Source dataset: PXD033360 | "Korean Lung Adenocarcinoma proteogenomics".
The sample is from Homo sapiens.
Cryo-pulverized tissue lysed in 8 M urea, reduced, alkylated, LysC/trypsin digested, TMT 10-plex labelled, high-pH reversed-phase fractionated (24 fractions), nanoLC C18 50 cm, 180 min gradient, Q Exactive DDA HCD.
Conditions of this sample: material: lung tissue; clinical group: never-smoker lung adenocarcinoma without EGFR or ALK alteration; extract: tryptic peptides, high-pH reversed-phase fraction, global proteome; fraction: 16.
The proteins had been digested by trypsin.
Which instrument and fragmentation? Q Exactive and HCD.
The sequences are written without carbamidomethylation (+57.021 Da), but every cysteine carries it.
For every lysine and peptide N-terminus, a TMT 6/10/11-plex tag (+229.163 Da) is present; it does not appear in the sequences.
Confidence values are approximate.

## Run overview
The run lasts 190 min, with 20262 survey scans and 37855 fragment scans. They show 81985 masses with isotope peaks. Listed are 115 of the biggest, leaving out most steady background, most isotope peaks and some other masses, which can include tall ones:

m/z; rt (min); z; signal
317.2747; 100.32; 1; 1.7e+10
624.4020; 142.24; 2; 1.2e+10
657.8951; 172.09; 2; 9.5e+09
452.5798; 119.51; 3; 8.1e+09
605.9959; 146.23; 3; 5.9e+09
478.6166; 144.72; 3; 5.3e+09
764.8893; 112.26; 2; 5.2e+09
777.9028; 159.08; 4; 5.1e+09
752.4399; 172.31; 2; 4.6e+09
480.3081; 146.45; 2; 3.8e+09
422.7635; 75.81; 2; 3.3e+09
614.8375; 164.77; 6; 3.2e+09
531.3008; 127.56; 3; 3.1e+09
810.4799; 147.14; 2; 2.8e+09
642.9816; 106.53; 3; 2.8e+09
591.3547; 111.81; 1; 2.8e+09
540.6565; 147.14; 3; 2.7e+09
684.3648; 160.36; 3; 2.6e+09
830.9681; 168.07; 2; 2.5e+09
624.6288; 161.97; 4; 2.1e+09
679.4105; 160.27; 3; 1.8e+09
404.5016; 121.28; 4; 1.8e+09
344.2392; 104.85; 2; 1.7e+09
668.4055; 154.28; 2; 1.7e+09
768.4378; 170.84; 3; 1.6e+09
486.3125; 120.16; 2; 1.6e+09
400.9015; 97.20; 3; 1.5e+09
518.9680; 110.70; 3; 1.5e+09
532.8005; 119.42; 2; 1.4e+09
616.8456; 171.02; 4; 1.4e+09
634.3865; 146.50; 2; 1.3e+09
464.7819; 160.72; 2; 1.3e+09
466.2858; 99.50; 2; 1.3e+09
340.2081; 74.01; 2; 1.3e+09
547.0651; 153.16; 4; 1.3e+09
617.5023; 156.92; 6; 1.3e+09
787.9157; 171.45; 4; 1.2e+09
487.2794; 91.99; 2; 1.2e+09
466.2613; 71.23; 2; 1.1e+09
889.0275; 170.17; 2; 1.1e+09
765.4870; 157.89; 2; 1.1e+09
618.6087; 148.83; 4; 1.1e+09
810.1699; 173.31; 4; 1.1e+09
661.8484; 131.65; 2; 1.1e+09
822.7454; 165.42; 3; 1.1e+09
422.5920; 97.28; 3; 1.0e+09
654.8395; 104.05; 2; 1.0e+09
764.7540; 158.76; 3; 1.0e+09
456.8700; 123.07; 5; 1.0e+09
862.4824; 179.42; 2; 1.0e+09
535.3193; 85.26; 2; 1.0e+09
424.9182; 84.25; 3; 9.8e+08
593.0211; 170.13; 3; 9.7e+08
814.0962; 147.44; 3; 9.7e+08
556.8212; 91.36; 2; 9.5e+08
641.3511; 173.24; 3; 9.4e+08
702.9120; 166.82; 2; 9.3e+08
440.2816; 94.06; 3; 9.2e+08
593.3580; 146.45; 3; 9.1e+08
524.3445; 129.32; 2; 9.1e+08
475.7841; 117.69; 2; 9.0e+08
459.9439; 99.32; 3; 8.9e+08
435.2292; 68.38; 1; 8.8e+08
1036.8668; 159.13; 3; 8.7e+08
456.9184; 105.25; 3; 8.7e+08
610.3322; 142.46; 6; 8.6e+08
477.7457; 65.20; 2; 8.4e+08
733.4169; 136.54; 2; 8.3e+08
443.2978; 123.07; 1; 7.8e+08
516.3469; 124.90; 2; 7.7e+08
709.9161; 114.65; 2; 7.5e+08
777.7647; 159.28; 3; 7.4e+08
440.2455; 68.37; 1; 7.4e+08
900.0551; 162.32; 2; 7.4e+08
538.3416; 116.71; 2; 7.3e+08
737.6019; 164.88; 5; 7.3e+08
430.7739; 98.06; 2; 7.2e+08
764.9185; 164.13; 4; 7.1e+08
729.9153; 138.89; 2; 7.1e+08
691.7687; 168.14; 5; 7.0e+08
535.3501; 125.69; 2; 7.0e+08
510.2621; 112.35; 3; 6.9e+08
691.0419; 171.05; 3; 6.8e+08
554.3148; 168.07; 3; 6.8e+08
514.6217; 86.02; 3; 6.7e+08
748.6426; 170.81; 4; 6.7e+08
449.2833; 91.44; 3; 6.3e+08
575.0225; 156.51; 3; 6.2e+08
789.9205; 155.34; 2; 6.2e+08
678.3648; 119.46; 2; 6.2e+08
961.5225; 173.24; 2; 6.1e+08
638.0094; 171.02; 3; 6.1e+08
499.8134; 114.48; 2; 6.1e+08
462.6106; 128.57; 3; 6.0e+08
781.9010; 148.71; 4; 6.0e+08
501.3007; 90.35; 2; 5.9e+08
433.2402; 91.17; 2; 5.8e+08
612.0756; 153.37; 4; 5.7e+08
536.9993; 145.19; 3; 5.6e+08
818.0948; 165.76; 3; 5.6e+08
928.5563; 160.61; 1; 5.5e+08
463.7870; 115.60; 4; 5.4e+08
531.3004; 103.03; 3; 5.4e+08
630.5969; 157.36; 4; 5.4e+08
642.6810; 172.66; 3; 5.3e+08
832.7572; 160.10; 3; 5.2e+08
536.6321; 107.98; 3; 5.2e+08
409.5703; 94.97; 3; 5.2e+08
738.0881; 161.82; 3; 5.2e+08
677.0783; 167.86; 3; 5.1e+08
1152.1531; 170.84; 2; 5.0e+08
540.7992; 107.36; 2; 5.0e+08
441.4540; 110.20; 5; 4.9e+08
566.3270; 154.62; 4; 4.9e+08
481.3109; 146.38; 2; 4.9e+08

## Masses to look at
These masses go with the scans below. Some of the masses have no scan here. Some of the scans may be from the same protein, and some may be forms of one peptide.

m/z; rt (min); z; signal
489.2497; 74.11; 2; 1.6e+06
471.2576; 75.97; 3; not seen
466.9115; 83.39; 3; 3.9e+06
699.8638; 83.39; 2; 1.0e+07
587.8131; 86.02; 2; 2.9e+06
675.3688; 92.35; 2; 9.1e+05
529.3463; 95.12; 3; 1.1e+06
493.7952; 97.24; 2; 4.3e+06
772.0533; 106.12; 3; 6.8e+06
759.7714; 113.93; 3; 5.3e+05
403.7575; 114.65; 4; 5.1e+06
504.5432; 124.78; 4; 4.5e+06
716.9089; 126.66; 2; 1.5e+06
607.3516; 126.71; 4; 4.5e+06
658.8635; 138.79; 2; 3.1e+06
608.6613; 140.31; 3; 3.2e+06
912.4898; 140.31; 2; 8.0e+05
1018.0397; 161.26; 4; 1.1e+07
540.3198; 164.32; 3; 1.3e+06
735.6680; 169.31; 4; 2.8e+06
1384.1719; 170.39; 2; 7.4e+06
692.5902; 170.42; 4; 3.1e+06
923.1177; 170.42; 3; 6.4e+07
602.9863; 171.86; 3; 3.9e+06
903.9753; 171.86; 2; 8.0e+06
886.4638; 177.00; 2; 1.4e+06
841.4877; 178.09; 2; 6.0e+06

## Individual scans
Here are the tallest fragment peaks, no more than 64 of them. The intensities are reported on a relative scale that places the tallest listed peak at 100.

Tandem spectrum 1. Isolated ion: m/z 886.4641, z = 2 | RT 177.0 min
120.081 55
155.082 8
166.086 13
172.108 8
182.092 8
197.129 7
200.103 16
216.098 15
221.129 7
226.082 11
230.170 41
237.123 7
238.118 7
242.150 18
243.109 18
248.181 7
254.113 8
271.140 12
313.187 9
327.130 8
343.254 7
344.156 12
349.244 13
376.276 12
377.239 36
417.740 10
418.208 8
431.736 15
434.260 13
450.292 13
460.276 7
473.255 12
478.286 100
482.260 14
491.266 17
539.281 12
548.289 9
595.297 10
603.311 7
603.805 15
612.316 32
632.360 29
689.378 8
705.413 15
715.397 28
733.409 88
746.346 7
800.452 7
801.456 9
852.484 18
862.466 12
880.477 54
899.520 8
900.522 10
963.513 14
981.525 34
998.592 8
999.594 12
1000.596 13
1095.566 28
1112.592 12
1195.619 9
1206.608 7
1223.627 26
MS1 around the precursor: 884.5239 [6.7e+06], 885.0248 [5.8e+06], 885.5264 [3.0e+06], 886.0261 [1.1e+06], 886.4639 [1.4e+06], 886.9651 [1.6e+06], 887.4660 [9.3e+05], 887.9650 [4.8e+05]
Putative IDs: {"FTPGTFTNQIQAAF": 0.99}
Explained peaks: immonium F at 120.081; internal-PG at 155.082; y(1) at 166.086; internal-QA-28 at 172.108; internal-QA at 200.103; internal-TN at 216.098; cleaved tag at 230.170; y(2) at 237.123; internal-QI at 242.150; internal-NQ at 243.109; internal-QAA at 271.140; internal-IQA at 313.187; internal-TNQ at 344.156; a(1) at 349.244; b(1) at 377.239; y(4)-18 at 418.208; a(2) at 450.292; b(2)-18 at 460.276; b(2) at 478.286; b(4) at 632.360; a(5) at 705.413; b(5)-18 at 715.397; b(5) at 733.409; a(6) at 852.484; b(6)-18 at 862.466; b(6) at 880.477; b(7)-18 at 963.513; b(7) at 981.525; b(8) at 1095.566; b(9)-17 at 1206.608; b(9) at 1223.627

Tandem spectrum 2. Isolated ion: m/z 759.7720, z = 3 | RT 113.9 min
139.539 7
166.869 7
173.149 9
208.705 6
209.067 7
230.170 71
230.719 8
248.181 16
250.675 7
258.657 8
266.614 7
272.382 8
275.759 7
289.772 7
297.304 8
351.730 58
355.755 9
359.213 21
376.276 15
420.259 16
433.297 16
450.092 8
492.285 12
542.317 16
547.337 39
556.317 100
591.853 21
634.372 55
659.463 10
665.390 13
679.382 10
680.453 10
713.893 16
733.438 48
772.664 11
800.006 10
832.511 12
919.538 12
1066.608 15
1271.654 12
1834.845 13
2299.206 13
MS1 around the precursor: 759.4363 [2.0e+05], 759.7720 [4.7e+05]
Putative IDs: {"KDHSGQVFSVVSNGK at M+1": 0.99}
Explained peaks: cleaved tag at 230.170; b(2)^2 at 351.730; y(1) at 376.276; b(3)^2 at 420.259; y(2) at 433.297; b(5)^2 at 492.285; y(3) at 547.337; b(6)^2 at 556.317; y(4) at 634.372; b(8)^2 at 679.382; b(9)-18^2 at 713.893; y(5) at 733.438; y(6) at 832.511; y(7) at 919.538; y(8) at 1066.608

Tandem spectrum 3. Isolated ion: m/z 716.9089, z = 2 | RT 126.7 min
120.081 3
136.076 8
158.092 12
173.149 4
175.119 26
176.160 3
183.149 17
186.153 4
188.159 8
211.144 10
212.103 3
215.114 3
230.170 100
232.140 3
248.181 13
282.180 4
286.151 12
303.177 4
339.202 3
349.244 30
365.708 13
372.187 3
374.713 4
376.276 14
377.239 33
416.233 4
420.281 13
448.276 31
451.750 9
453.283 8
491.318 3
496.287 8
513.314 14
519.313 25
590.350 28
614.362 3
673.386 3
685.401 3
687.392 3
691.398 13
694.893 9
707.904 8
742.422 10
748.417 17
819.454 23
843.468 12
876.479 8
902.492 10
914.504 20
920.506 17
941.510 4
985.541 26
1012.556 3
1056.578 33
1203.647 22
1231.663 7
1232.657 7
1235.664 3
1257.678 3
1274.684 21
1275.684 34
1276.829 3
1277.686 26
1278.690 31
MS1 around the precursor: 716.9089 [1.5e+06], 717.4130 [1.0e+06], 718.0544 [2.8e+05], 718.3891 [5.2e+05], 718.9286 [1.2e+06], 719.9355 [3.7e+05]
Putative IDs: {"FAAATGATPIAGR": 0.99}
Explained peaks: immonium F at 120.081; y(1)-17 at 158.092; y(1) at 175.119; internal-PI-28 at 183.149; internal-PI at 211.144; y(2)-17 at 215.114; cleaved tag at 230.170; y(2) at 232.140; internal-PIA at 282.180; y(3)-17 at 286.151; y(3) at 303.177; internal-PIAG at 339.202; a(1) at 349.244; b(1) at 377.239; a(2) at 420.281; b(2) at 448.276; a(3) at 491.318; y(5)-17 at 496.287; y(5) at 513.314; b(3) at 519.313; b(4) at 590.350; y(6) at 614.362; b(5)-18 at 673.386; y(7) at 685.401; b(5) at 691.398; precursor-18^2 at 707.904; y(8) at 742.422; b(6) at 748.417; b(7) at 819.454; y(9) at 843.468; b(8)-18 at 902.492; y(10) at 914.504; b(8) at 920.506; y(11) at 985.541; y(12) at 1056.578

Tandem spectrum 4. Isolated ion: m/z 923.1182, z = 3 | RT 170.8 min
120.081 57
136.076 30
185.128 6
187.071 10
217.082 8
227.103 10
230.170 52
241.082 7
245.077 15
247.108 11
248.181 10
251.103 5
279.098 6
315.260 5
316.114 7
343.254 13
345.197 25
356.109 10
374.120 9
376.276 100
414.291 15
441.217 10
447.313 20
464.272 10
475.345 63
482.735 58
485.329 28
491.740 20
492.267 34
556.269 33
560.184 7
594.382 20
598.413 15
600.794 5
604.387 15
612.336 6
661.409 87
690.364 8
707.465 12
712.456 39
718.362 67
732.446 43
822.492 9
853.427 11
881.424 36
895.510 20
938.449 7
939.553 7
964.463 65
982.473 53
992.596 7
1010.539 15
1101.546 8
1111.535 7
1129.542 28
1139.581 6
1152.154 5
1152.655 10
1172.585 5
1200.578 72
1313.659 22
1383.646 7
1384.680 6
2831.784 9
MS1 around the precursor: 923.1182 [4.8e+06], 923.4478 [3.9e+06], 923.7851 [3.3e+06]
Putative IDs: {"DFPEYTFAIADEEDYAGEVK": 0.99}
Explained peaks: immonium F at 120.081; immonium Y at 136.076; internal-AI at 185.128; internal-AD at 187.071; internal-DE-28 at 217.082; internal-PE at 227.103; cleaved tag at 230.170; internal-DE at 245.077; internal-DY-28 at 251.103; internal-DY at 279.098; internal-ADE at 316.114; b(1) at 345.197; internal-DEE-18 at 356.109; internal-DEE at 374.120; y(1) at 376.276; a(2) at 464.272; y(2) at 475.345; b(2) at 492.267; y(3) at 604.387; y(4) at 661.409; a(4) at 690.364; b(4) at 718.362; y(5) at 732.446; a(5) at 853.427; b(5) at 881.424; y(6) at 895.510; b(6)-18 at 964.463; b(6) at 982.473; y(7) at 1010.539; a(7) at 1101.546; b(7)-18 at 1111.535; b(7) at 1129.542; y(8) at 1139.581; a(8) at 1172.585; b(8) at 1200.578; b(9) at 1313.659; y(10) at 1383.646

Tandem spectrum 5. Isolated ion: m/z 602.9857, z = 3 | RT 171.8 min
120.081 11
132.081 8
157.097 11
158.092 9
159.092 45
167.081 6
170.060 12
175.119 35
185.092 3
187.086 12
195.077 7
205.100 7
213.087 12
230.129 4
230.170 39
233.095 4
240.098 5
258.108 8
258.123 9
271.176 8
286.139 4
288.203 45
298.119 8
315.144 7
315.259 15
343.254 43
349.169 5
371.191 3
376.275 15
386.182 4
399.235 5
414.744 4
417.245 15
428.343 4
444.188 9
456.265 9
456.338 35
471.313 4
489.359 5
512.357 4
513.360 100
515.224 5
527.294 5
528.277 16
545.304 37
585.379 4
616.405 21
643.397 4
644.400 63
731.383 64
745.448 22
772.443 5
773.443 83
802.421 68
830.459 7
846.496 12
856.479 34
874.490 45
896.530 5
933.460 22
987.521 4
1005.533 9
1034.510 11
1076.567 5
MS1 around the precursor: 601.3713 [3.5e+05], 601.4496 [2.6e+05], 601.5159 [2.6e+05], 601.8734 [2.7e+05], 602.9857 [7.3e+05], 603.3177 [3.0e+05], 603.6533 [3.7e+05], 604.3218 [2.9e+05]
Putative IDs: {"LLGMETMAWQEIR": 0.99}
Explained peaks: y(1)-17 at 158.092; immonium W at 159.092; y(1) at 175.119; internal-TM-28 at 205.100; internal-AW-28 at 230.129; cleaved tag at 230.170; internal-TM at 233.095; internal-QE-18 at 240.098; internal-QE at 258.108; internal-AW at 258.123; y(2)-17 at 271.176; y(2) at 288.203; internal-WQ at 315.144; a(1) at 315.259; b(1) at 343.254; internal-QEI at 371.191; internal-AWQ at 386.182; y(3)-18 at 399.235; y(3) at 417.245; a(2) at 428.343; internal-WQE at 444.188; b(2) at 456.338; b(3) at 513.360; internal-AWQE at 515.224; y(4)-18 at 527.294; y(4)-17 at 528.277; y(4) at 545.304; a(4) at 616.405; b(4) at 644.400; y(5) at 731.383; a(5) at 745.448; b(5) at 773.443; y(6) at 802.421; a(6) at 846.496; b(6)-18 at 856.479; b(6) at 874.490; y(7) at 933.460; b(7)-18 at 987.521; b(7) at 1005.533; y(8) at 1034.510; b(8) at 1076.567

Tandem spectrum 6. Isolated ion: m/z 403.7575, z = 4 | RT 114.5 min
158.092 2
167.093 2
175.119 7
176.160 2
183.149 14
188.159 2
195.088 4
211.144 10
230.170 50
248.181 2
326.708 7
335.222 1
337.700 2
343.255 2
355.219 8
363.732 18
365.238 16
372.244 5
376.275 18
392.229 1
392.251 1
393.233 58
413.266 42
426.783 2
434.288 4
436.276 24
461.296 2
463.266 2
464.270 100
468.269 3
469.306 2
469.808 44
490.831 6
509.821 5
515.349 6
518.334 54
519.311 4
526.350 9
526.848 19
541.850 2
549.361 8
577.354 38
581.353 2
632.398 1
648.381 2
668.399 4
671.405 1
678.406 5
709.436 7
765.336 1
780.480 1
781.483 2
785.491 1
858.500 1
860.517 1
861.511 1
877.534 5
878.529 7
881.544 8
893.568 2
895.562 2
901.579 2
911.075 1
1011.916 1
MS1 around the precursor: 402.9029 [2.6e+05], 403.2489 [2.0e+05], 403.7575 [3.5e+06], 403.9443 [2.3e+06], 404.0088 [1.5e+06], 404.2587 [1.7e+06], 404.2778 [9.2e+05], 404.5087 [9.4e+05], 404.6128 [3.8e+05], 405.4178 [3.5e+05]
Putative IDs: {"YALPLVGHRK": 0.99}
Explained peaks: internal-GH-28 at 167.093; internal-LP-28 at 183.149; internal-GH at 195.088; internal-LP at 211.144; cleaved tag at 230.170; y(3)-17^2 at 326.708; y(3)^2 at 335.222; y(4)-17^2 at 355.219; y(4)^2 at 363.732; a(1) at 365.238; y(1) at 376.275; b(1) at 393.233; y(5)^2 at 413.266; a(2) at 436.276; y(6)-17^2 at 461.296; b(2) at 464.270; y(6)^2 at 469.808; y(7)-17^2 at 509.821; y(2)-17 at 515.349; y(7)^2 at 518.334; a(3) at 549.361; b(3) at 577.354; y(4)-17 at 709.436

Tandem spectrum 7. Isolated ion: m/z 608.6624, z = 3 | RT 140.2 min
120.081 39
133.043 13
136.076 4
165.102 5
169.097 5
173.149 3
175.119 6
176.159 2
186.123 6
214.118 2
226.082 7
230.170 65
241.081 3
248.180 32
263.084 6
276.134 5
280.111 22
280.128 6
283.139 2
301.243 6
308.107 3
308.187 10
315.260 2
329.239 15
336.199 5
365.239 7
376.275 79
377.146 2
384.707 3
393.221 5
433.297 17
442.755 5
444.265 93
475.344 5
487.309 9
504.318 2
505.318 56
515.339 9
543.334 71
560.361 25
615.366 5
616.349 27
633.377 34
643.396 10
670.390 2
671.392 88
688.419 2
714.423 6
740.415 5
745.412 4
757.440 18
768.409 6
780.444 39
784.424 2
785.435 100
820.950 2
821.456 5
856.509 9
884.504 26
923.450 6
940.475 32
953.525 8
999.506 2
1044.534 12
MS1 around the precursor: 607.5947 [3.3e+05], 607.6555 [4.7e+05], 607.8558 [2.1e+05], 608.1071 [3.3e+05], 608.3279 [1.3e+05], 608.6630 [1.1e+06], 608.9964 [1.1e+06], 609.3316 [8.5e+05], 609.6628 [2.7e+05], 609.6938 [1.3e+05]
Putative IDs: {"VDVQNVCFQEK": 0.99}
Explained peaks: immonium F at 120.081; immonium C(cam) at 133.043; internal-NV-28 at 186.123; internal-NV at 214.118; cleaved tag at 230.170; internal-FQ at 276.134; internal-CF-28 at 280.111; a(1) at 301.243; internal-CF at 308.107; y(3)-18^2 at 308.187; b(1) at 329.239; y(1) at 376.275; b(2) at 444.265; y(2)-18 at 487.309; y(2) at 505.318; a(3) at 515.339; b(3) at 543.334; y(3)-18 at 615.366; y(3)-17 at 616.349; y(3) at 633.377; a(4) at 643.396; b(4) at 671.392; a(5) at 757.440; b(5)-17 at 768.409; y(4) at 780.444; b(5) at 785.435; a(6) at 856.509; b(6) at 884.504; y(5)-17 at 923.450; y(5) at 940.475; b(7) at 1044.534

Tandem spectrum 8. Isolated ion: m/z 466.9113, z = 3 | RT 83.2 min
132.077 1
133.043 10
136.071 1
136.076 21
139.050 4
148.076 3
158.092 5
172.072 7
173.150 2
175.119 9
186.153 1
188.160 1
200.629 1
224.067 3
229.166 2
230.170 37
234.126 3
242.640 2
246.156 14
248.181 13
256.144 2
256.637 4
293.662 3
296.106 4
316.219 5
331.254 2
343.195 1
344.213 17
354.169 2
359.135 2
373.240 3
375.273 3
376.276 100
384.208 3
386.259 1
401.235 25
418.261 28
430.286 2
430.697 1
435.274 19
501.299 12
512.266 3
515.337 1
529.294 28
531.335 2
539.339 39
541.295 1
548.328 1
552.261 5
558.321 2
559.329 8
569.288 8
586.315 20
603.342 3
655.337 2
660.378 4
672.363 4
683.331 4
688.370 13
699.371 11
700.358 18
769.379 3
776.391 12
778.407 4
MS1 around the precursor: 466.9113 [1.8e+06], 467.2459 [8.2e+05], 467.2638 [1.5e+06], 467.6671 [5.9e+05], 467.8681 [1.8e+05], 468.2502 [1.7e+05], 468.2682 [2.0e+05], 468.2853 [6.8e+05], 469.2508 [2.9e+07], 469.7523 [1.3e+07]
Putative IDs: {"NGQGNCYK": 0.99}
Explained peaks: immonium C(cam) at 133.043; immonium Y at 136.076; internal-GN at 172.072; cleaved tag at 230.170; a(1) at 316.219; b(1) at 344.213; a(2) at 373.240; y(1) at 376.276; b(2)-17 at 384.208; b(2) at 401.235; a(3) at 501.299; b(3)-17 at 512.266; b(3) at 529.294; y(2) at 539.339; a(4) at 558.321; b(4)-17 at 569.288; b(4) at 586.315; a(5) at 672.363; b(5)-17 at 683.331; y(3) at 699.371; b(5) at 700.358

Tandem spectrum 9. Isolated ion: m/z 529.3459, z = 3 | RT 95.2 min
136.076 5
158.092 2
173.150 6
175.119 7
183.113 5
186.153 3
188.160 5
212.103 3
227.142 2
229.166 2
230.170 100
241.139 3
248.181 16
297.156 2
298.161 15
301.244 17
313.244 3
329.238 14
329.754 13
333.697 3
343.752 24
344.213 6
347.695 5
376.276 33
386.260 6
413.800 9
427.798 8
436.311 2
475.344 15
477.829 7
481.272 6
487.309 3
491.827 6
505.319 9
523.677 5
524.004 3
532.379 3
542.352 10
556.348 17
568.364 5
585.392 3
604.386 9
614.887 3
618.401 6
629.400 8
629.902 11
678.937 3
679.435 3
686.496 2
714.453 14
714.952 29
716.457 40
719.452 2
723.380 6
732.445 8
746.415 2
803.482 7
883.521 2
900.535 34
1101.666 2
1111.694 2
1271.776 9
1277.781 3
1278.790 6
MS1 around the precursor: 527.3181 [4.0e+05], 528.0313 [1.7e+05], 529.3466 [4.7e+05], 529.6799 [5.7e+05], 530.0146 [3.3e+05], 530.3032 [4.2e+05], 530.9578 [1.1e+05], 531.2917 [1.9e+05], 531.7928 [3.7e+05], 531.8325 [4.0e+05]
Putative IDs: {"VKPAQEVK": 0.99}
Explained peaks: cleaved tag at 230.170; internal-PAQ at 297.156; a(1) at 301.244; b(1) at 329.238; b(2)^2 at 343.752; y(1) at 376.276; b(4)^2 at 427.798; y(2) at 475.344; b(5)^2 at 491.827; b(6)^2 at 556.348; y(3) at 604.386; y(7)^2 at 629.400; y(7)^2 iso1 at 629.902; b(2) at 686.496; y(4) at 732.445; y(5) at 803.482; y(6) at 900.535; b(6) at 1111.694

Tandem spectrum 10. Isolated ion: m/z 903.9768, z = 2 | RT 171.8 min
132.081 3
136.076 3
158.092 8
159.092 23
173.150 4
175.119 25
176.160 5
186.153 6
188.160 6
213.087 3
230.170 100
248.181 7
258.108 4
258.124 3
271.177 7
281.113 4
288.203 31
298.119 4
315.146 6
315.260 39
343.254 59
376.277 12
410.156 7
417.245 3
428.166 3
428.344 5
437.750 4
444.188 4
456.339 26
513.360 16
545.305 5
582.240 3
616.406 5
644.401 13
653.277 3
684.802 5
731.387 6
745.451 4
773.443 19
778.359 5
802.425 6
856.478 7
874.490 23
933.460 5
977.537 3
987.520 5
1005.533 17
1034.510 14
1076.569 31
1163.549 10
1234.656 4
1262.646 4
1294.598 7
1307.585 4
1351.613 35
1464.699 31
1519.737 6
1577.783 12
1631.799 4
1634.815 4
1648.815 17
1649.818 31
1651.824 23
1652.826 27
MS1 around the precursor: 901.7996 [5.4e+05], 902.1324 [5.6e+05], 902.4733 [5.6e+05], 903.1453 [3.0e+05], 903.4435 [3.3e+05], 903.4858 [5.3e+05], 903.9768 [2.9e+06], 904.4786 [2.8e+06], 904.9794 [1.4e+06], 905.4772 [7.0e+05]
The same neutral mass as scan 5, in a different charge state and at about the same time. Shared peaks include scan 5's y(1), y(2), y(3), y(4), y(5), y(6), y(7) and y(8).
Putative IDs: {"LLGMETMAWQEIR": 0.99}
Explained peaks: y(1)-17 at 158.092; immonium W at 159.092; y(1) at 175.119; cleaved tag at 230.170; internal-QE at 258.108; internal-AW at 258.124; y(2)-17 at 271.177; y(2) at 288.203; internal-WQ at 315.146; a(1) at 315.260; b(1) at 343.254; y(3) at 417.245; a(2) at 428.344; internal-WQE at 444.188; b(2) at 456.339; b(3) at 513.360; y(4) at 545.305; a(4) at 616.406; b(4) at 644.401; y(5) at 731.387; a(5) at 745.451; b(5) at 773.443; y(6) at 802.425; b(6)-18 at 856.478; b(6) at 874.490; y(7) at 933.460; a(7) at 977.537; b(7)-18 at 987.520; b(7) at 1005.533; y(8) at 1034.510; b(8) at 1076.569; y(9) at 1163.549; a(9) at 1234.656; b(9) at 1262.646; y(10) at 1294.598; y(11) at 1351.613; y(12) at 1464.699; b(11) at 1519.737

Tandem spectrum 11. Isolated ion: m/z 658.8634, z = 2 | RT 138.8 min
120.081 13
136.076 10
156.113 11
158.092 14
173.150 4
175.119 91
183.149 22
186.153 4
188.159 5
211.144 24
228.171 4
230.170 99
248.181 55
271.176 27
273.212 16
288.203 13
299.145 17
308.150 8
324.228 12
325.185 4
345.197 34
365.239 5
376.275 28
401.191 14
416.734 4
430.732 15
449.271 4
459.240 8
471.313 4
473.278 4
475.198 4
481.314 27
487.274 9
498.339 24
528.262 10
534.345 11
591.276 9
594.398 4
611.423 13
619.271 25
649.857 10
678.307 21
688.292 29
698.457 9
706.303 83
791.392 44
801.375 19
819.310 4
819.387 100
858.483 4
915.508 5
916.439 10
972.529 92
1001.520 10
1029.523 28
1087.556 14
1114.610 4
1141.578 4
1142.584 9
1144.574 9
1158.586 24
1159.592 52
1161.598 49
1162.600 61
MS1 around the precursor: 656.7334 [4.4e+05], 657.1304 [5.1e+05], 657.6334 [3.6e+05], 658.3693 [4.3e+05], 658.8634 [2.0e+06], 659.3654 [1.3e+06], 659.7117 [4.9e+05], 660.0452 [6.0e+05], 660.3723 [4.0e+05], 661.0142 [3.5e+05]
Putative IDs: {"DGGCSLPILR": 0.99}
Explained peaks: y(1)-17 at 158.092; y(1) at 175.119; internal-LP-28 at 183.149; internal-LP at 211.144; cleaved tag at 230.170; y(2)-17 at 271.176; y(2) at 288.203; internal-LPI at 324.228; b(1) at 345.197; b(3) at 459.240; y(4)-17 at 481.314; y(4) at 498.339; a(4) at 591.276; y(5)-17 at 594.398; y(5) at 611.423; b(4) at 619.271; precursor-18^2 at 649.857; a(5) at 678.307; b(5)-18 at 688.292; y(6) at 698.457; b(5) at 706.303; a(6) at 791.392; b(6)-18 at 801.375; b(6) at 819.387; y(7) at 858.483; y(8) at 915.508; b(7) at 916.439; y(9) at 972.529; b(8) at 1029.523

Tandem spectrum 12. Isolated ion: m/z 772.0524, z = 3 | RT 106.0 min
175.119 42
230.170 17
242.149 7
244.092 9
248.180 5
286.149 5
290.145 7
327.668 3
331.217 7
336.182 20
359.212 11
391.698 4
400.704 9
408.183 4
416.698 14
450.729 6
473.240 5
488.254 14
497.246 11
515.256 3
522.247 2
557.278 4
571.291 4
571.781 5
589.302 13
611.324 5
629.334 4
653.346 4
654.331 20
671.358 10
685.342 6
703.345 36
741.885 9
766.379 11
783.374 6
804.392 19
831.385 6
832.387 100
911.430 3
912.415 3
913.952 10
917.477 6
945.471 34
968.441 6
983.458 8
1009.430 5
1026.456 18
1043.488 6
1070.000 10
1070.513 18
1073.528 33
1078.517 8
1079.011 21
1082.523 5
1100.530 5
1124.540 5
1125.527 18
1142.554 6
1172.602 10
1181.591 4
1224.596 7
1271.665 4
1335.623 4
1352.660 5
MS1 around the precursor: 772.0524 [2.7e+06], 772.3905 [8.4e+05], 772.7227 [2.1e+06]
Putative IDs: {"EETNEIQVVNEEPQRDR": 0.99}
Explained peaks: y(1) at 175.119; cleaved tag at 230.170; internal-IQ at 242.149; internal-NE at 244.092; y(2) at 290.145; y(5)-17^2 at 327.668; a(1) at 331.217; y(5)^2 at 336.182; b(1) at 359.212; y(6)-18^2 at 391.698; y(6)^2 at 400.704; b(2) at 488.254; internal-PQRD at 497.246; y(8)^2 at 522.247; y(4)-17 at 557.278; b(3)-18 at 571.291; y(9)^2 at 571.781; b(3) at 589.302; y(5)-18 at 653.346; y(5)-17 at 654.331; y(5) at 671.358; y(11)^2 at 685.342; b(4) at 703.345; y(12)^2 at 741.885; precursor-17^3 at 766.379; y(6)-17 at 783.374; a(5) at 804.392; b(5) at 832.387; y(7)-18 at 911.430; y(7)-17 at 912.415; y(15)^2 at 913.952; a(6) at 917.477; b(6) at 945.471; y(8)-17 at 1026.456; y(8) at 1043.488; b(16)^2 at 1070.513; b(7) at 1073.528; y(9)-18 at 1124.540; y(9)-17 at 1125.527; y(9) at 1142.554; b(8) at 1172.602; y(10)-17 at 1224.596; b(9) at 1271.665; y(11)-17 at 1352.660

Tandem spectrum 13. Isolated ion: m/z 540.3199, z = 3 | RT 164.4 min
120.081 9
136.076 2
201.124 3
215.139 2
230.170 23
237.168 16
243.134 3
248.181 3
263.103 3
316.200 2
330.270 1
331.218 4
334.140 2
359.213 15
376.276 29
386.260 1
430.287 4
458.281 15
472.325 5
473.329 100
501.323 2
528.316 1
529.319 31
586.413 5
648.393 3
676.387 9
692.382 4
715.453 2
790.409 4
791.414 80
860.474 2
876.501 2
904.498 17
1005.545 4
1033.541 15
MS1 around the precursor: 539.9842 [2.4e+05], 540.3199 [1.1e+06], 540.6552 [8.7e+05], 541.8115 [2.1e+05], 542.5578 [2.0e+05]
Putative IDs: {"EVAFDLEIPK": 0.99}
Explained peaks: immonium F at 120.081; internal-LE-28 at 215.139; cleaved tag at 230.170; y(2)^2 at 237.168; internal-LE at 243.134; internal-FD at 263.103; a(1) at 331.218; internal-AFD at 334.140; b(1) at 359.213; y(1) at 376.276; a(2) at 430.287; b(2) at 458.281; y(2) at 473.329; a(3) at 501.323; b(3) at 529.319; y(3) at 586.413; a(4) at 648.393; b(4) at 676.387; y(4) at 715.453; b(5) at 791.414; a(6) at 876.501; b(6) at 904.498; a(7) at 1005.545; b(7) at 1033.541

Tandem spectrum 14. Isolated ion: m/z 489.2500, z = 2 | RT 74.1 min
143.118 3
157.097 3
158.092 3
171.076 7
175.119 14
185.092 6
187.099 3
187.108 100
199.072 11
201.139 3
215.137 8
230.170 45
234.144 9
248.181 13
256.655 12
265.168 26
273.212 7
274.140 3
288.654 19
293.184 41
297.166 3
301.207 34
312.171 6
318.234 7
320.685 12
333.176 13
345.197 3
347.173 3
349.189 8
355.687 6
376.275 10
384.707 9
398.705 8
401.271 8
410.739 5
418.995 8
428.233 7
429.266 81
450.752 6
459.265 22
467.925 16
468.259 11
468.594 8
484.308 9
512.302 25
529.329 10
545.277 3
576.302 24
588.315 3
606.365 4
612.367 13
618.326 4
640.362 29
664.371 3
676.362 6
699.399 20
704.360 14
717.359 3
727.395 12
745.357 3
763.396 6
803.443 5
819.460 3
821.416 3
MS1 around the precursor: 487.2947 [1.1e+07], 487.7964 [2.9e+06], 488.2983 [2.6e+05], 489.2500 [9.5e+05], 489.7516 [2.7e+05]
Putative IDs: {"AQM(ox)QSPA": 0.99}
Explained peaks: y(2) at 187.108; cleaved tag at 230.170; a(1) at 273.212; y(3) at 274.140; b(1) at 301.207; a(2) at 401.271; b(2) at 429.266; b(3)-64 at 512.302; b(3) at 576.302; b(4)-64 at 640.362; a(4) at 676.362; b(4) at 704.360; b(5)-64 at 727.395

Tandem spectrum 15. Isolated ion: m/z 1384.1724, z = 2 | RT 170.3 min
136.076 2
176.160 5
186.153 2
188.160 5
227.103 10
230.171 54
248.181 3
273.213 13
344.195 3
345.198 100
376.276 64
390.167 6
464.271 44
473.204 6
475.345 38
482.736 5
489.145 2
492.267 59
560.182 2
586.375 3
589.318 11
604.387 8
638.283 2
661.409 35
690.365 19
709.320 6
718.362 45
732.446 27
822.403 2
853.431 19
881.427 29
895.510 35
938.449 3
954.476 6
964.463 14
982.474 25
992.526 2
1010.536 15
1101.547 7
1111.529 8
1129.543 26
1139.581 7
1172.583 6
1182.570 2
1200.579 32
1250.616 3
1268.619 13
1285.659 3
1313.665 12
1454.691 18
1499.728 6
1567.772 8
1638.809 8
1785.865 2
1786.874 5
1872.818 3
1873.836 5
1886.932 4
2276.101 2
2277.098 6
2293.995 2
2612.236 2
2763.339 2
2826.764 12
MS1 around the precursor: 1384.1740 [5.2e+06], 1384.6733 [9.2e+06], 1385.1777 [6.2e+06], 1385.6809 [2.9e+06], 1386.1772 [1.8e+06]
Same neutral mass as scan 4, at another charge and at about the same time. Shared peaks include that scan's y(1), y(2), y(3), y(4), y(5), y(6), y(7) and y(8).
Putative IDs: {"DFPEYTFAIADEEDYAGEVK": 0.99}
Explained peaks: immonium Y at 136.076; internal-PE at 227.103; cleaved tag at 230.171; b(1) at 345.198; y(1) at 376.276; internal-PEY at 390.167; a(2) at 464.271; y(2) at 475.345; internal-DEED at 489.145; b(2) at 492.267; y(3)-18 at 586.375; b(3) at 589.318; y(3) at 604.387; internal-PEYTF at 638.283; y(4) at 661.409; a(4) at 690.365; internal-PEYTFA at 709.320; b(4) at 718.362; y(5) at 732.446; a(5) at 853.431; b(5) at 881.427; y(6) at 895.510; a(6) at 954.476; b(6)-18 at 964.463; b(6) at 982.474; y(7)-18 at 992.526; y(7) at 1010.536; a(7) at 1101.547; b(7)-18 at 1111.529; b(7) at 1129.543; y(8) at 1139.581; a(8) at 1172.583; b(8)-18 at 1182.570; b(8) at 1200.579; y(9)-18 at 1250.616; y(9) at 1268.619; b(9) at 1313.665; y(11) at 1454.691; b(11) at 1499.728; y(12) at 1567.772; y(13) at 1638.809; y(14) at 1785.865; y(15) at 1886.932; y(18) at 2276.101; y(18) iso1 at 2277.098

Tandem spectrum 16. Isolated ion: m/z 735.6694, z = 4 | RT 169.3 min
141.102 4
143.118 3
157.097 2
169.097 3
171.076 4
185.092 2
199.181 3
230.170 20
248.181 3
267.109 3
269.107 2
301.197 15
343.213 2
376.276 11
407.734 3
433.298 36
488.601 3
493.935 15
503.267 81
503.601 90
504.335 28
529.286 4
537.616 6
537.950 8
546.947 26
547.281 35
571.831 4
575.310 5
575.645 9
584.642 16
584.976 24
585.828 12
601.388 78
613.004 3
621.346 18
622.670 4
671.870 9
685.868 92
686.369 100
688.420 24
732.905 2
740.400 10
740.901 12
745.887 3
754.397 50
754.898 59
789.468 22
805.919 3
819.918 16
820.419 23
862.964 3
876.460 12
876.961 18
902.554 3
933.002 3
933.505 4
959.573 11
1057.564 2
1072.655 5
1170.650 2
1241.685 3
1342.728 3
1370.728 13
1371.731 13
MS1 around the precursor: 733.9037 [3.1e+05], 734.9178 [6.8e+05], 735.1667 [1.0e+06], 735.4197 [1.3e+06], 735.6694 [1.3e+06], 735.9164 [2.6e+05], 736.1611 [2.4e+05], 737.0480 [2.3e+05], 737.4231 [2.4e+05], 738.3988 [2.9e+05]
Putative IDs: {"LARDEGWLAEHMLILGITSPAGK at M+3": 0.99}
Explained peaks: internal-PA-28 at 141.102; internal-SP-28 at 157.097; internal-PA at 169.097; internal-SP at 185.092; cleaved tag at 230.170; internal-EH at 267.109; internal-HM at 269.107; y(4)^2 at 301.197; b(4)^2 at 343.213; y(1) at 376.276; b(5)^2 at 407.734; y(2) at 433.298; b(11)^3 at 503.267; b(11)^3 iso1 at 503.601; y(3) at 504.335; b(7)^2 at 529.286; b(12)^3 at 546.947; b(12)^3 iso1 at 547.281; b(13)^3 at 584.642; b(13)^3 iso1 at 584.976; b(8)^2 at 585.828; y(4) at 601.388; b(9)^2 at 621.346; b(10)^2 at 685.868; b(10)^2 iso1 at 686.369; y(5) at 688.420; b(11)-17^2 at 745.887; b(11)^2 at 754.397; b(11)^2 iso1 at 754.898; y(6) at 789.468; b(12)^2 at 819.918; b(12)^2 iso1 at 820.419; b(13)^2 at 876.460; b(13)^2 iso1 at 876.961; y(7) at 902.554; b(14)^2 at 933.002; b(14)^2 iso1 at 933.505; y(8) at 959.573; b(7) at 1057.564; y(9) at 1072.655; b(8) at 1170.650; b(9) at 1241.685; a(10) at 1342.728; b(10) at 1370.728; b(10) iso1 at 1371.731

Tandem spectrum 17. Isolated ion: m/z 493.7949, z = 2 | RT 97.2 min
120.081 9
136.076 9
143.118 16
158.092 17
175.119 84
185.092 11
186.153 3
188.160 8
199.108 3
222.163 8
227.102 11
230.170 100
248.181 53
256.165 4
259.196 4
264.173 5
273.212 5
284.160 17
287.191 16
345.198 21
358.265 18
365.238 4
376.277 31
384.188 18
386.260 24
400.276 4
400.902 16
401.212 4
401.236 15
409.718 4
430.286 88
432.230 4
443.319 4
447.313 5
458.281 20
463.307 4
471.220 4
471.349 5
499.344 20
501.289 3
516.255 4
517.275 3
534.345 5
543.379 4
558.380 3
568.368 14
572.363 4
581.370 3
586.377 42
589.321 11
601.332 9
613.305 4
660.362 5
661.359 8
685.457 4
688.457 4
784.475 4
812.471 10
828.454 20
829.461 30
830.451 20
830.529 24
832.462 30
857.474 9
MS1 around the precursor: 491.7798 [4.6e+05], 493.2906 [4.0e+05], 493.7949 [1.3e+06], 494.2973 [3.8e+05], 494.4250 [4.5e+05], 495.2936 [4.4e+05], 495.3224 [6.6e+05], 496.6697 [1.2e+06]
Putative IDs: {"GVLSPER": 0.75, "GVISPER": 0.20}
The I/L forms fit the peaks equally well.
Explained peaks under the best match: y(1)-17 at 158.092; y(1) at 175.119; cleaved tag at 230.170; a(1) at 259.196; b(1) at 287.191; a(2) at 358.265; y(3)-17 at 384.188; b(2) at 386.260; y(3) at 401.212; y(4)-17 at 471.220; a(3) at 471.349; b(3) at 499.344; a(4) at 558.380; b(4)-18 at 568.368; b(4) at 586.377; y(5) at 601.332; a(6) at 784.475; b(6) at 812.471

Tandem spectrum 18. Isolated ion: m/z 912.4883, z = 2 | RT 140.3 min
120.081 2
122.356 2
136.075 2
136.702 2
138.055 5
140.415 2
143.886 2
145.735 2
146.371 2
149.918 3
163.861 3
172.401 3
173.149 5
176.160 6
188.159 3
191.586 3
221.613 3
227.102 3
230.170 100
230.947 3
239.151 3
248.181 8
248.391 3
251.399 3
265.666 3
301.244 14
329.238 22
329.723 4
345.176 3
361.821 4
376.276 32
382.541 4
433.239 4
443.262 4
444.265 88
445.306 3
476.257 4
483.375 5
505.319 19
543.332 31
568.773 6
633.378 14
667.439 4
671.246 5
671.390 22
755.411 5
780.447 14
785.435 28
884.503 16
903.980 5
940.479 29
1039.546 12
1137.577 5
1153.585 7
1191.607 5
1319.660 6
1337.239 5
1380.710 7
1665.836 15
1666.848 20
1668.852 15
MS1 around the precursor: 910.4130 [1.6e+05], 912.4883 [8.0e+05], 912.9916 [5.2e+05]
Same neutral mass as scan 7, at another charge and at about the same time. Recurring here: scan 7's b(4), b(5), b(6), y(1), y(2), y(3), y(4) and y(5).
Putative IDs: {"VDVQNVCFQEK": 0.99}
Explained peaks: immonium F at 120.081; cleaved tag at 230.170; a(1) at 301.244; b(1) at 329.238; y(1) at 376.276; b(2) at 444.265; y(2) at 505.319; b(3) at 543.332; y(3) at 633.378; b(4) at 671.390; y(4) at 780.447; b(5) at 785.435; b(6) at 884.503; precursor-17^2 at 903.980; y(5) at 940.479; y(6) at 1039.546; y(7) at 1153.585; b(8) at 1191.607; b(9) at 1319.660; y(9) at 1380.710

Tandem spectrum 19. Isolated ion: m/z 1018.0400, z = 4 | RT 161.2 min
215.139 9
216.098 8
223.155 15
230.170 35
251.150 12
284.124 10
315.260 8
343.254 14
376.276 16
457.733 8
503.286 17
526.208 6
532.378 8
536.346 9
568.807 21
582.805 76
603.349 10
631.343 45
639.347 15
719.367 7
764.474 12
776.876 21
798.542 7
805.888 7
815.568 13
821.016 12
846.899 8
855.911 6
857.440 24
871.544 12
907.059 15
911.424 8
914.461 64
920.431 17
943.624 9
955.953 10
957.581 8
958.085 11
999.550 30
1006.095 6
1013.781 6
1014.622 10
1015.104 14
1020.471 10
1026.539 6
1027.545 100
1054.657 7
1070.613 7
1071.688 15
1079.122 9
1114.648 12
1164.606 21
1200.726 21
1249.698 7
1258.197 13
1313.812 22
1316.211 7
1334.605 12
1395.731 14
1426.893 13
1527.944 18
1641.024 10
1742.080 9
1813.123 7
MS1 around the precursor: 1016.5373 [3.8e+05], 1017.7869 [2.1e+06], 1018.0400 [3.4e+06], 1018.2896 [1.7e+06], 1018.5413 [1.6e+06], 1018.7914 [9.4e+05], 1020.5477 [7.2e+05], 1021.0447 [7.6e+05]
Putative IDs: {"LCQPEGIHICDGTEAENTATLTLLEQQGLIRK at M+2": 0.99}
Explained peaks: internal-TL at 215.139; internal-NT at 216.098; internal-IH-28 at 223.155; cleaved tag at 230.170; internal-IH at 251.150; internal-PEG at 284.124; a(1) at 315.260; b(1) at 343.254; y(1) at 376.276; b(2) at 503.286; internal-HICD at 526.208; y(2) at 532.378; y(7)^2 at 536.346; b(8)^2 at 582.805; a(3) at 603.349; b(3) at 631.343; b(9)^2 at 639.347; b(10)^2 at 719.367; y(11)^2 at 764.474; b(11)^2 at 776.876; y(5)-17 at 798.542; y(5) at 815.568; y(12)^2 at 821.016; b(13)-18^2 at 846.899; b(13)^2 at 855.911; b(5) at 857.440; y(13)^2 at 871.544; y(14)^2 at 907.059; b(14)-18^2 at 911.424; b(6) at 914.461; b(14)^2 at 920.431; y(6) at 943.624; b(15)^2 at 955.953; y(15)^2 at 957.581; y(15)^2 iso1 at 958.085; a(7) at 999.550; y(16)-17^2 at 1006.095; b(16)^2 at 1020.471; b(7) at 1027.545; y(7)-17 at 1054.657; y(17)-17^2 at 1070.613; y(7) at 1071.688; y(17)^2 at 1079.122; y(18)^2 at 1114.648; b(8) at 1164.606; y(8) at 1200.726; y(21)-17^2 at 1249.698; y(21)^2 at 1258.197; y(9) at 1313.812; y(23)^2 at 1395.731; y(10) at 1426.893; y(11) at 1527.944; y(12) at 1641.024; y(13) at 1742.080; y(14) at 1813.123

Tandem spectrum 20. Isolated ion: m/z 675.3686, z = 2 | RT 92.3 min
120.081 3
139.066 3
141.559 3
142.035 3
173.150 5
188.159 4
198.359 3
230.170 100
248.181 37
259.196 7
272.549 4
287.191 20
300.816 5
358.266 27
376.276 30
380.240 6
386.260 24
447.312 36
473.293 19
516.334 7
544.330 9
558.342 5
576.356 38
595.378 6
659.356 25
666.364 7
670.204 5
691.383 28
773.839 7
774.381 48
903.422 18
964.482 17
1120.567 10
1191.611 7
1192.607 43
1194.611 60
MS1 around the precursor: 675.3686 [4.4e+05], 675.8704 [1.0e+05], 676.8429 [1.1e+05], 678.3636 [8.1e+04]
Putative IDs: {"GVSADDEAK": 0.99}
Explained peaks: cleaved tag at 230.170; a(1) at 259.196; b(1) at 287.191; a(2) at 358.266; y(1) at 376.276; b(2) at 386.260; y(2) at 447.312; b(3) at 473.293; a(4) at 516.334; b(4) at 544.330; y(3)-18 at 558.342; y(3) at 576.356; b(5) at 659.356; precursor-18^2 at 666.364; y(4) at 691.383; b(6) at 774.381; b(7) at 903.422; y(7) at 964.482

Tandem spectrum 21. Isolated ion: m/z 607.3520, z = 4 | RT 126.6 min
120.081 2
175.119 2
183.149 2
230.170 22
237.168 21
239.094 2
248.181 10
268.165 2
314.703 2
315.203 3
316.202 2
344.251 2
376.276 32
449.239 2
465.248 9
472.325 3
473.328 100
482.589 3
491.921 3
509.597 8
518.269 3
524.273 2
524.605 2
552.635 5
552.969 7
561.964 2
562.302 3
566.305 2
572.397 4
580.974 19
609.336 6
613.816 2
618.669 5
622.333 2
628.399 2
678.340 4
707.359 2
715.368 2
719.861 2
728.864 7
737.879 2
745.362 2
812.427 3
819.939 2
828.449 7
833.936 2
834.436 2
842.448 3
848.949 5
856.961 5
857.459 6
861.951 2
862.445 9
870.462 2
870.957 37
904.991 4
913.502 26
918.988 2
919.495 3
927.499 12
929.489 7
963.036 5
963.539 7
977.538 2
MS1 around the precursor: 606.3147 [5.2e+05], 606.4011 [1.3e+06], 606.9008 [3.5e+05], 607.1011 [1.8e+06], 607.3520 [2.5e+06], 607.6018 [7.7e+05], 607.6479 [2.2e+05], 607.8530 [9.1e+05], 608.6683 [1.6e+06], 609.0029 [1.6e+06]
Putative IDs: {"RLEGEDSARETPIGLVPK at M+1": 0.99}
Explained peaks: cleaved tag at 230.170; y(2)^2 at 237.168; internal-PIG at 268.165; b(3)^2 at 314.703; b(3)^2 iso1 at 315.203; y(1) at 376.276; b(6)^2 at 465.248; y(2) at 473.328; b(11)^3 at 491.921; b(12)^3 at 524.273; b(12)^3 iso1 at 524.605; b(13)^3 at 561.964; b(13)^3 iso1 at 562.302; y(3) at 572.397; b(14)^3 at 580.974; b(9)-17^2 at 613.816; b(15)^3 at 618.669; b(9)^2 at 622.333; b(3) at 628.399; b(10)-17^2 at 678.340; b(11)-17^2 at 728.864; b(13)-17^2 at 833.936; b(13)-17^2 iso1 at 834.436; b(13)^2 at 842.448; b(14)-18^2 at 861.951; b(14)-17^2 at 862.445; b(14)^2 at 870.957; b(15)-17^2 at 918.988; b(15)-17^2 iso1 at 919.495; b(15)^2 at 927.499; b(6) at 929.489

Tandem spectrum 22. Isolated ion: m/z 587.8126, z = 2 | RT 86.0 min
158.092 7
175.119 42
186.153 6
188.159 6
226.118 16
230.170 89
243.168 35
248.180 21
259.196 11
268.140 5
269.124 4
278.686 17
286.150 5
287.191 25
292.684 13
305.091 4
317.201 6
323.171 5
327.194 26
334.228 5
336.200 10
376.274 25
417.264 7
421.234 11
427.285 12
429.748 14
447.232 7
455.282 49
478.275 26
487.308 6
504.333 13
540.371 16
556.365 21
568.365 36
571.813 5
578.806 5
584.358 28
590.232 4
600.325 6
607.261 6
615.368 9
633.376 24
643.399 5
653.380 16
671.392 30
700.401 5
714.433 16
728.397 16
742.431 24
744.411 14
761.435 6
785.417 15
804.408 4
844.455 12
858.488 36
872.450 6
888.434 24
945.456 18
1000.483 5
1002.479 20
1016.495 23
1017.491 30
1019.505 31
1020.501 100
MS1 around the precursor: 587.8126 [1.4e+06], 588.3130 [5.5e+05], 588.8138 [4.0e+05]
Putative IDs: {"GPALCGSQR": 0.99}
Explained peaks: y(1)-17 at 158.092; y(1) at 175.119; cleaved tag at 230.170; a(1) at 259.196; y(2)-17 at 286.150; b(1) at 287.191; internal-CGS at 305.091; a(3) at 427.285; y(4) at 447.232; b(3) at 455.282; a(4) at 540.371; b(4) at 568.365; precursor-18^2 at 578.806; y(5)-17 at 590.232; y(5) at 607.261; a(5) at 700.401; b(5) at 728.397; b(6) at 785.417; a(7) at 844.455; b(7) at 872.450; y(8) at 888.434

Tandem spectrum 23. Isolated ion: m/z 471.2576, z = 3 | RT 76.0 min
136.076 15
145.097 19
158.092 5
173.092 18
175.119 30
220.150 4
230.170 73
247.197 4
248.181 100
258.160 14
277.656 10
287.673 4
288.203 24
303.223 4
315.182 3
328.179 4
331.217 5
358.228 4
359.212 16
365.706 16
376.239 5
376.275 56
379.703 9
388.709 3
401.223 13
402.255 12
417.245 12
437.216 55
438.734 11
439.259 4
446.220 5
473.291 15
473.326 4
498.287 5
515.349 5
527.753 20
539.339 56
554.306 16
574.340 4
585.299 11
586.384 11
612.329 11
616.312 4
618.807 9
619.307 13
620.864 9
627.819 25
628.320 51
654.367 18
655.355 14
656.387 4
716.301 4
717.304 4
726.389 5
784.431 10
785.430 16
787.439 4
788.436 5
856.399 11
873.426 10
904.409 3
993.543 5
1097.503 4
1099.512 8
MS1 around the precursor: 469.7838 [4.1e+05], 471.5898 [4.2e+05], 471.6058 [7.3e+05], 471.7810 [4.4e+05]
Putative IDs: {"ERNEDYK": 0.99}
Explained peaks: immonium Y at 136.076; cleaved tag at 230.170; b(2)^2 at 258.160; b(3)^2 at 315.182; a(1) at 331.217; b(1) at 359.212; y(1) at 376.275; b(4)^2 at 379.703; b(5)^2 at 437.216; b(2)-17 at 498.287; y(2) at 539.339; b(3)-17 at 612.329; y(3) at 654.367; b(5)-17 at 856.399; b(5) at 873.426

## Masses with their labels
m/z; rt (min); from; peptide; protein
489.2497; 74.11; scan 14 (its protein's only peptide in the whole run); AQM(ox)QSPA; KLKB1 (rests on one peptide)
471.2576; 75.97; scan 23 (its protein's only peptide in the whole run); ERNEDYK; SYNJ2 (rests on one peptide)
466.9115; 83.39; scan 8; NGQGNCYK; RNASE1
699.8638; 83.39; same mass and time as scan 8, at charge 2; NGQGNCYK; RNASE1
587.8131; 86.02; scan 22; GPALCGSQR; LTBP4
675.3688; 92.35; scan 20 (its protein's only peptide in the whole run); GVSADDEAK; NPNT (rests on one peptide)
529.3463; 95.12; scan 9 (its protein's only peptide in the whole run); VKPAQEVK; FCHSD1 (rests on one peptide)
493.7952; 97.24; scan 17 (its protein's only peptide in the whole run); GVLSPER (I or L uncertain); PPIP5K2 (or a close relative) (rests on one peptide)
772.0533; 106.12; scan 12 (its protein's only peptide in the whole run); EETNEIQVVNEEPQRDR; GOLM1 (rests on one peptide)
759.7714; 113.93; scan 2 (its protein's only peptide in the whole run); KDHSGQVFSVVSNGK at M+1; THBS1 (rests on one peptide)
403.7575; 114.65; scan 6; YALPLVGHRK; PDIA4
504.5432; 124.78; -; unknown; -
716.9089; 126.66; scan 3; FAAATGATPIAGR; RPSA (or a close relative)
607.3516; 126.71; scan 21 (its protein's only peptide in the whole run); RLEGEDSARETPIGLVPK at M+1; PCK2 (rests on one peptide)
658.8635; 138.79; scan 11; DGGCSLPILR; LTBP4
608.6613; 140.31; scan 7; VDVQNVCFQEK; RNASE1
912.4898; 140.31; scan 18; VDVQNVCFQEK; RNASE1
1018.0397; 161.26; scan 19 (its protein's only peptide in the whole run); LCQPEGIHICDGTEAENTATLTLLEQQGLIRK at M+2; PCK2 (rests on one peptide)
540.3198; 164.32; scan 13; EVAFDLEIPK; ITIH1
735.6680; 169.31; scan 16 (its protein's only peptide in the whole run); LARDEGWLAEHMLILGITSPAGK at M+3; PCK2 (rests on one peptide)
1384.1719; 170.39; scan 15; DFPEYTFAIADEEDYAGEVK; PDIA4
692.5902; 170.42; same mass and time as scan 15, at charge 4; DFPEYTFAIADEEDYAGEVK; PDIA4
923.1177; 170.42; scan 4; DFPEYTFAIADEEDYAGEVK; PDIA4
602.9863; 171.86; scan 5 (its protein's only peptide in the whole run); LLGMETMAWQEIR; C2 (rests on one peptide)
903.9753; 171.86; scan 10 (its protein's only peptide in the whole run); LLGMETMAWQEIR; C2 (rests on one peptide)
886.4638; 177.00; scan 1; FTPGTFTNQIQAAF; RPSA (or a close relative)
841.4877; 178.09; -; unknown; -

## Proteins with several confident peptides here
- Scans 1 and 3: 2 peptides of Small ribosomal subunit protein uS2 (RPSA, P08865). These scans cover residues 90-116 of its 295 residues. Each could also come from a close relative.
- Scans 4, 6 and 15: 2 peptides of Protein disulfide-isomerase A4 (PDIA4, P13667). These scans cover residues 392-401 and 444-463 of its 645 residues.
- Scans 7, 8 and 18: 2 peptides of Ribonuclease pancreatic (RNASE1, P07998). These scans cover residues 80-90 and 95-102 of its 156 residues.
- Scans 11 and 22: 2 peptides of Latent-transforming growth factor beta-binding protein 4 (LTBP4, Q8N2S1). These scans cover residues 415-424 and 969-977 of its 1624 residues.
- Scans 16, 19 and 21: 3 peptides of Phosphoenolpyruvate carboxykinase [GTP], mitochondrial (PCK2, Q16822). These scans cover residues 54-85, 272-294 and 561-578 of its 640 residues.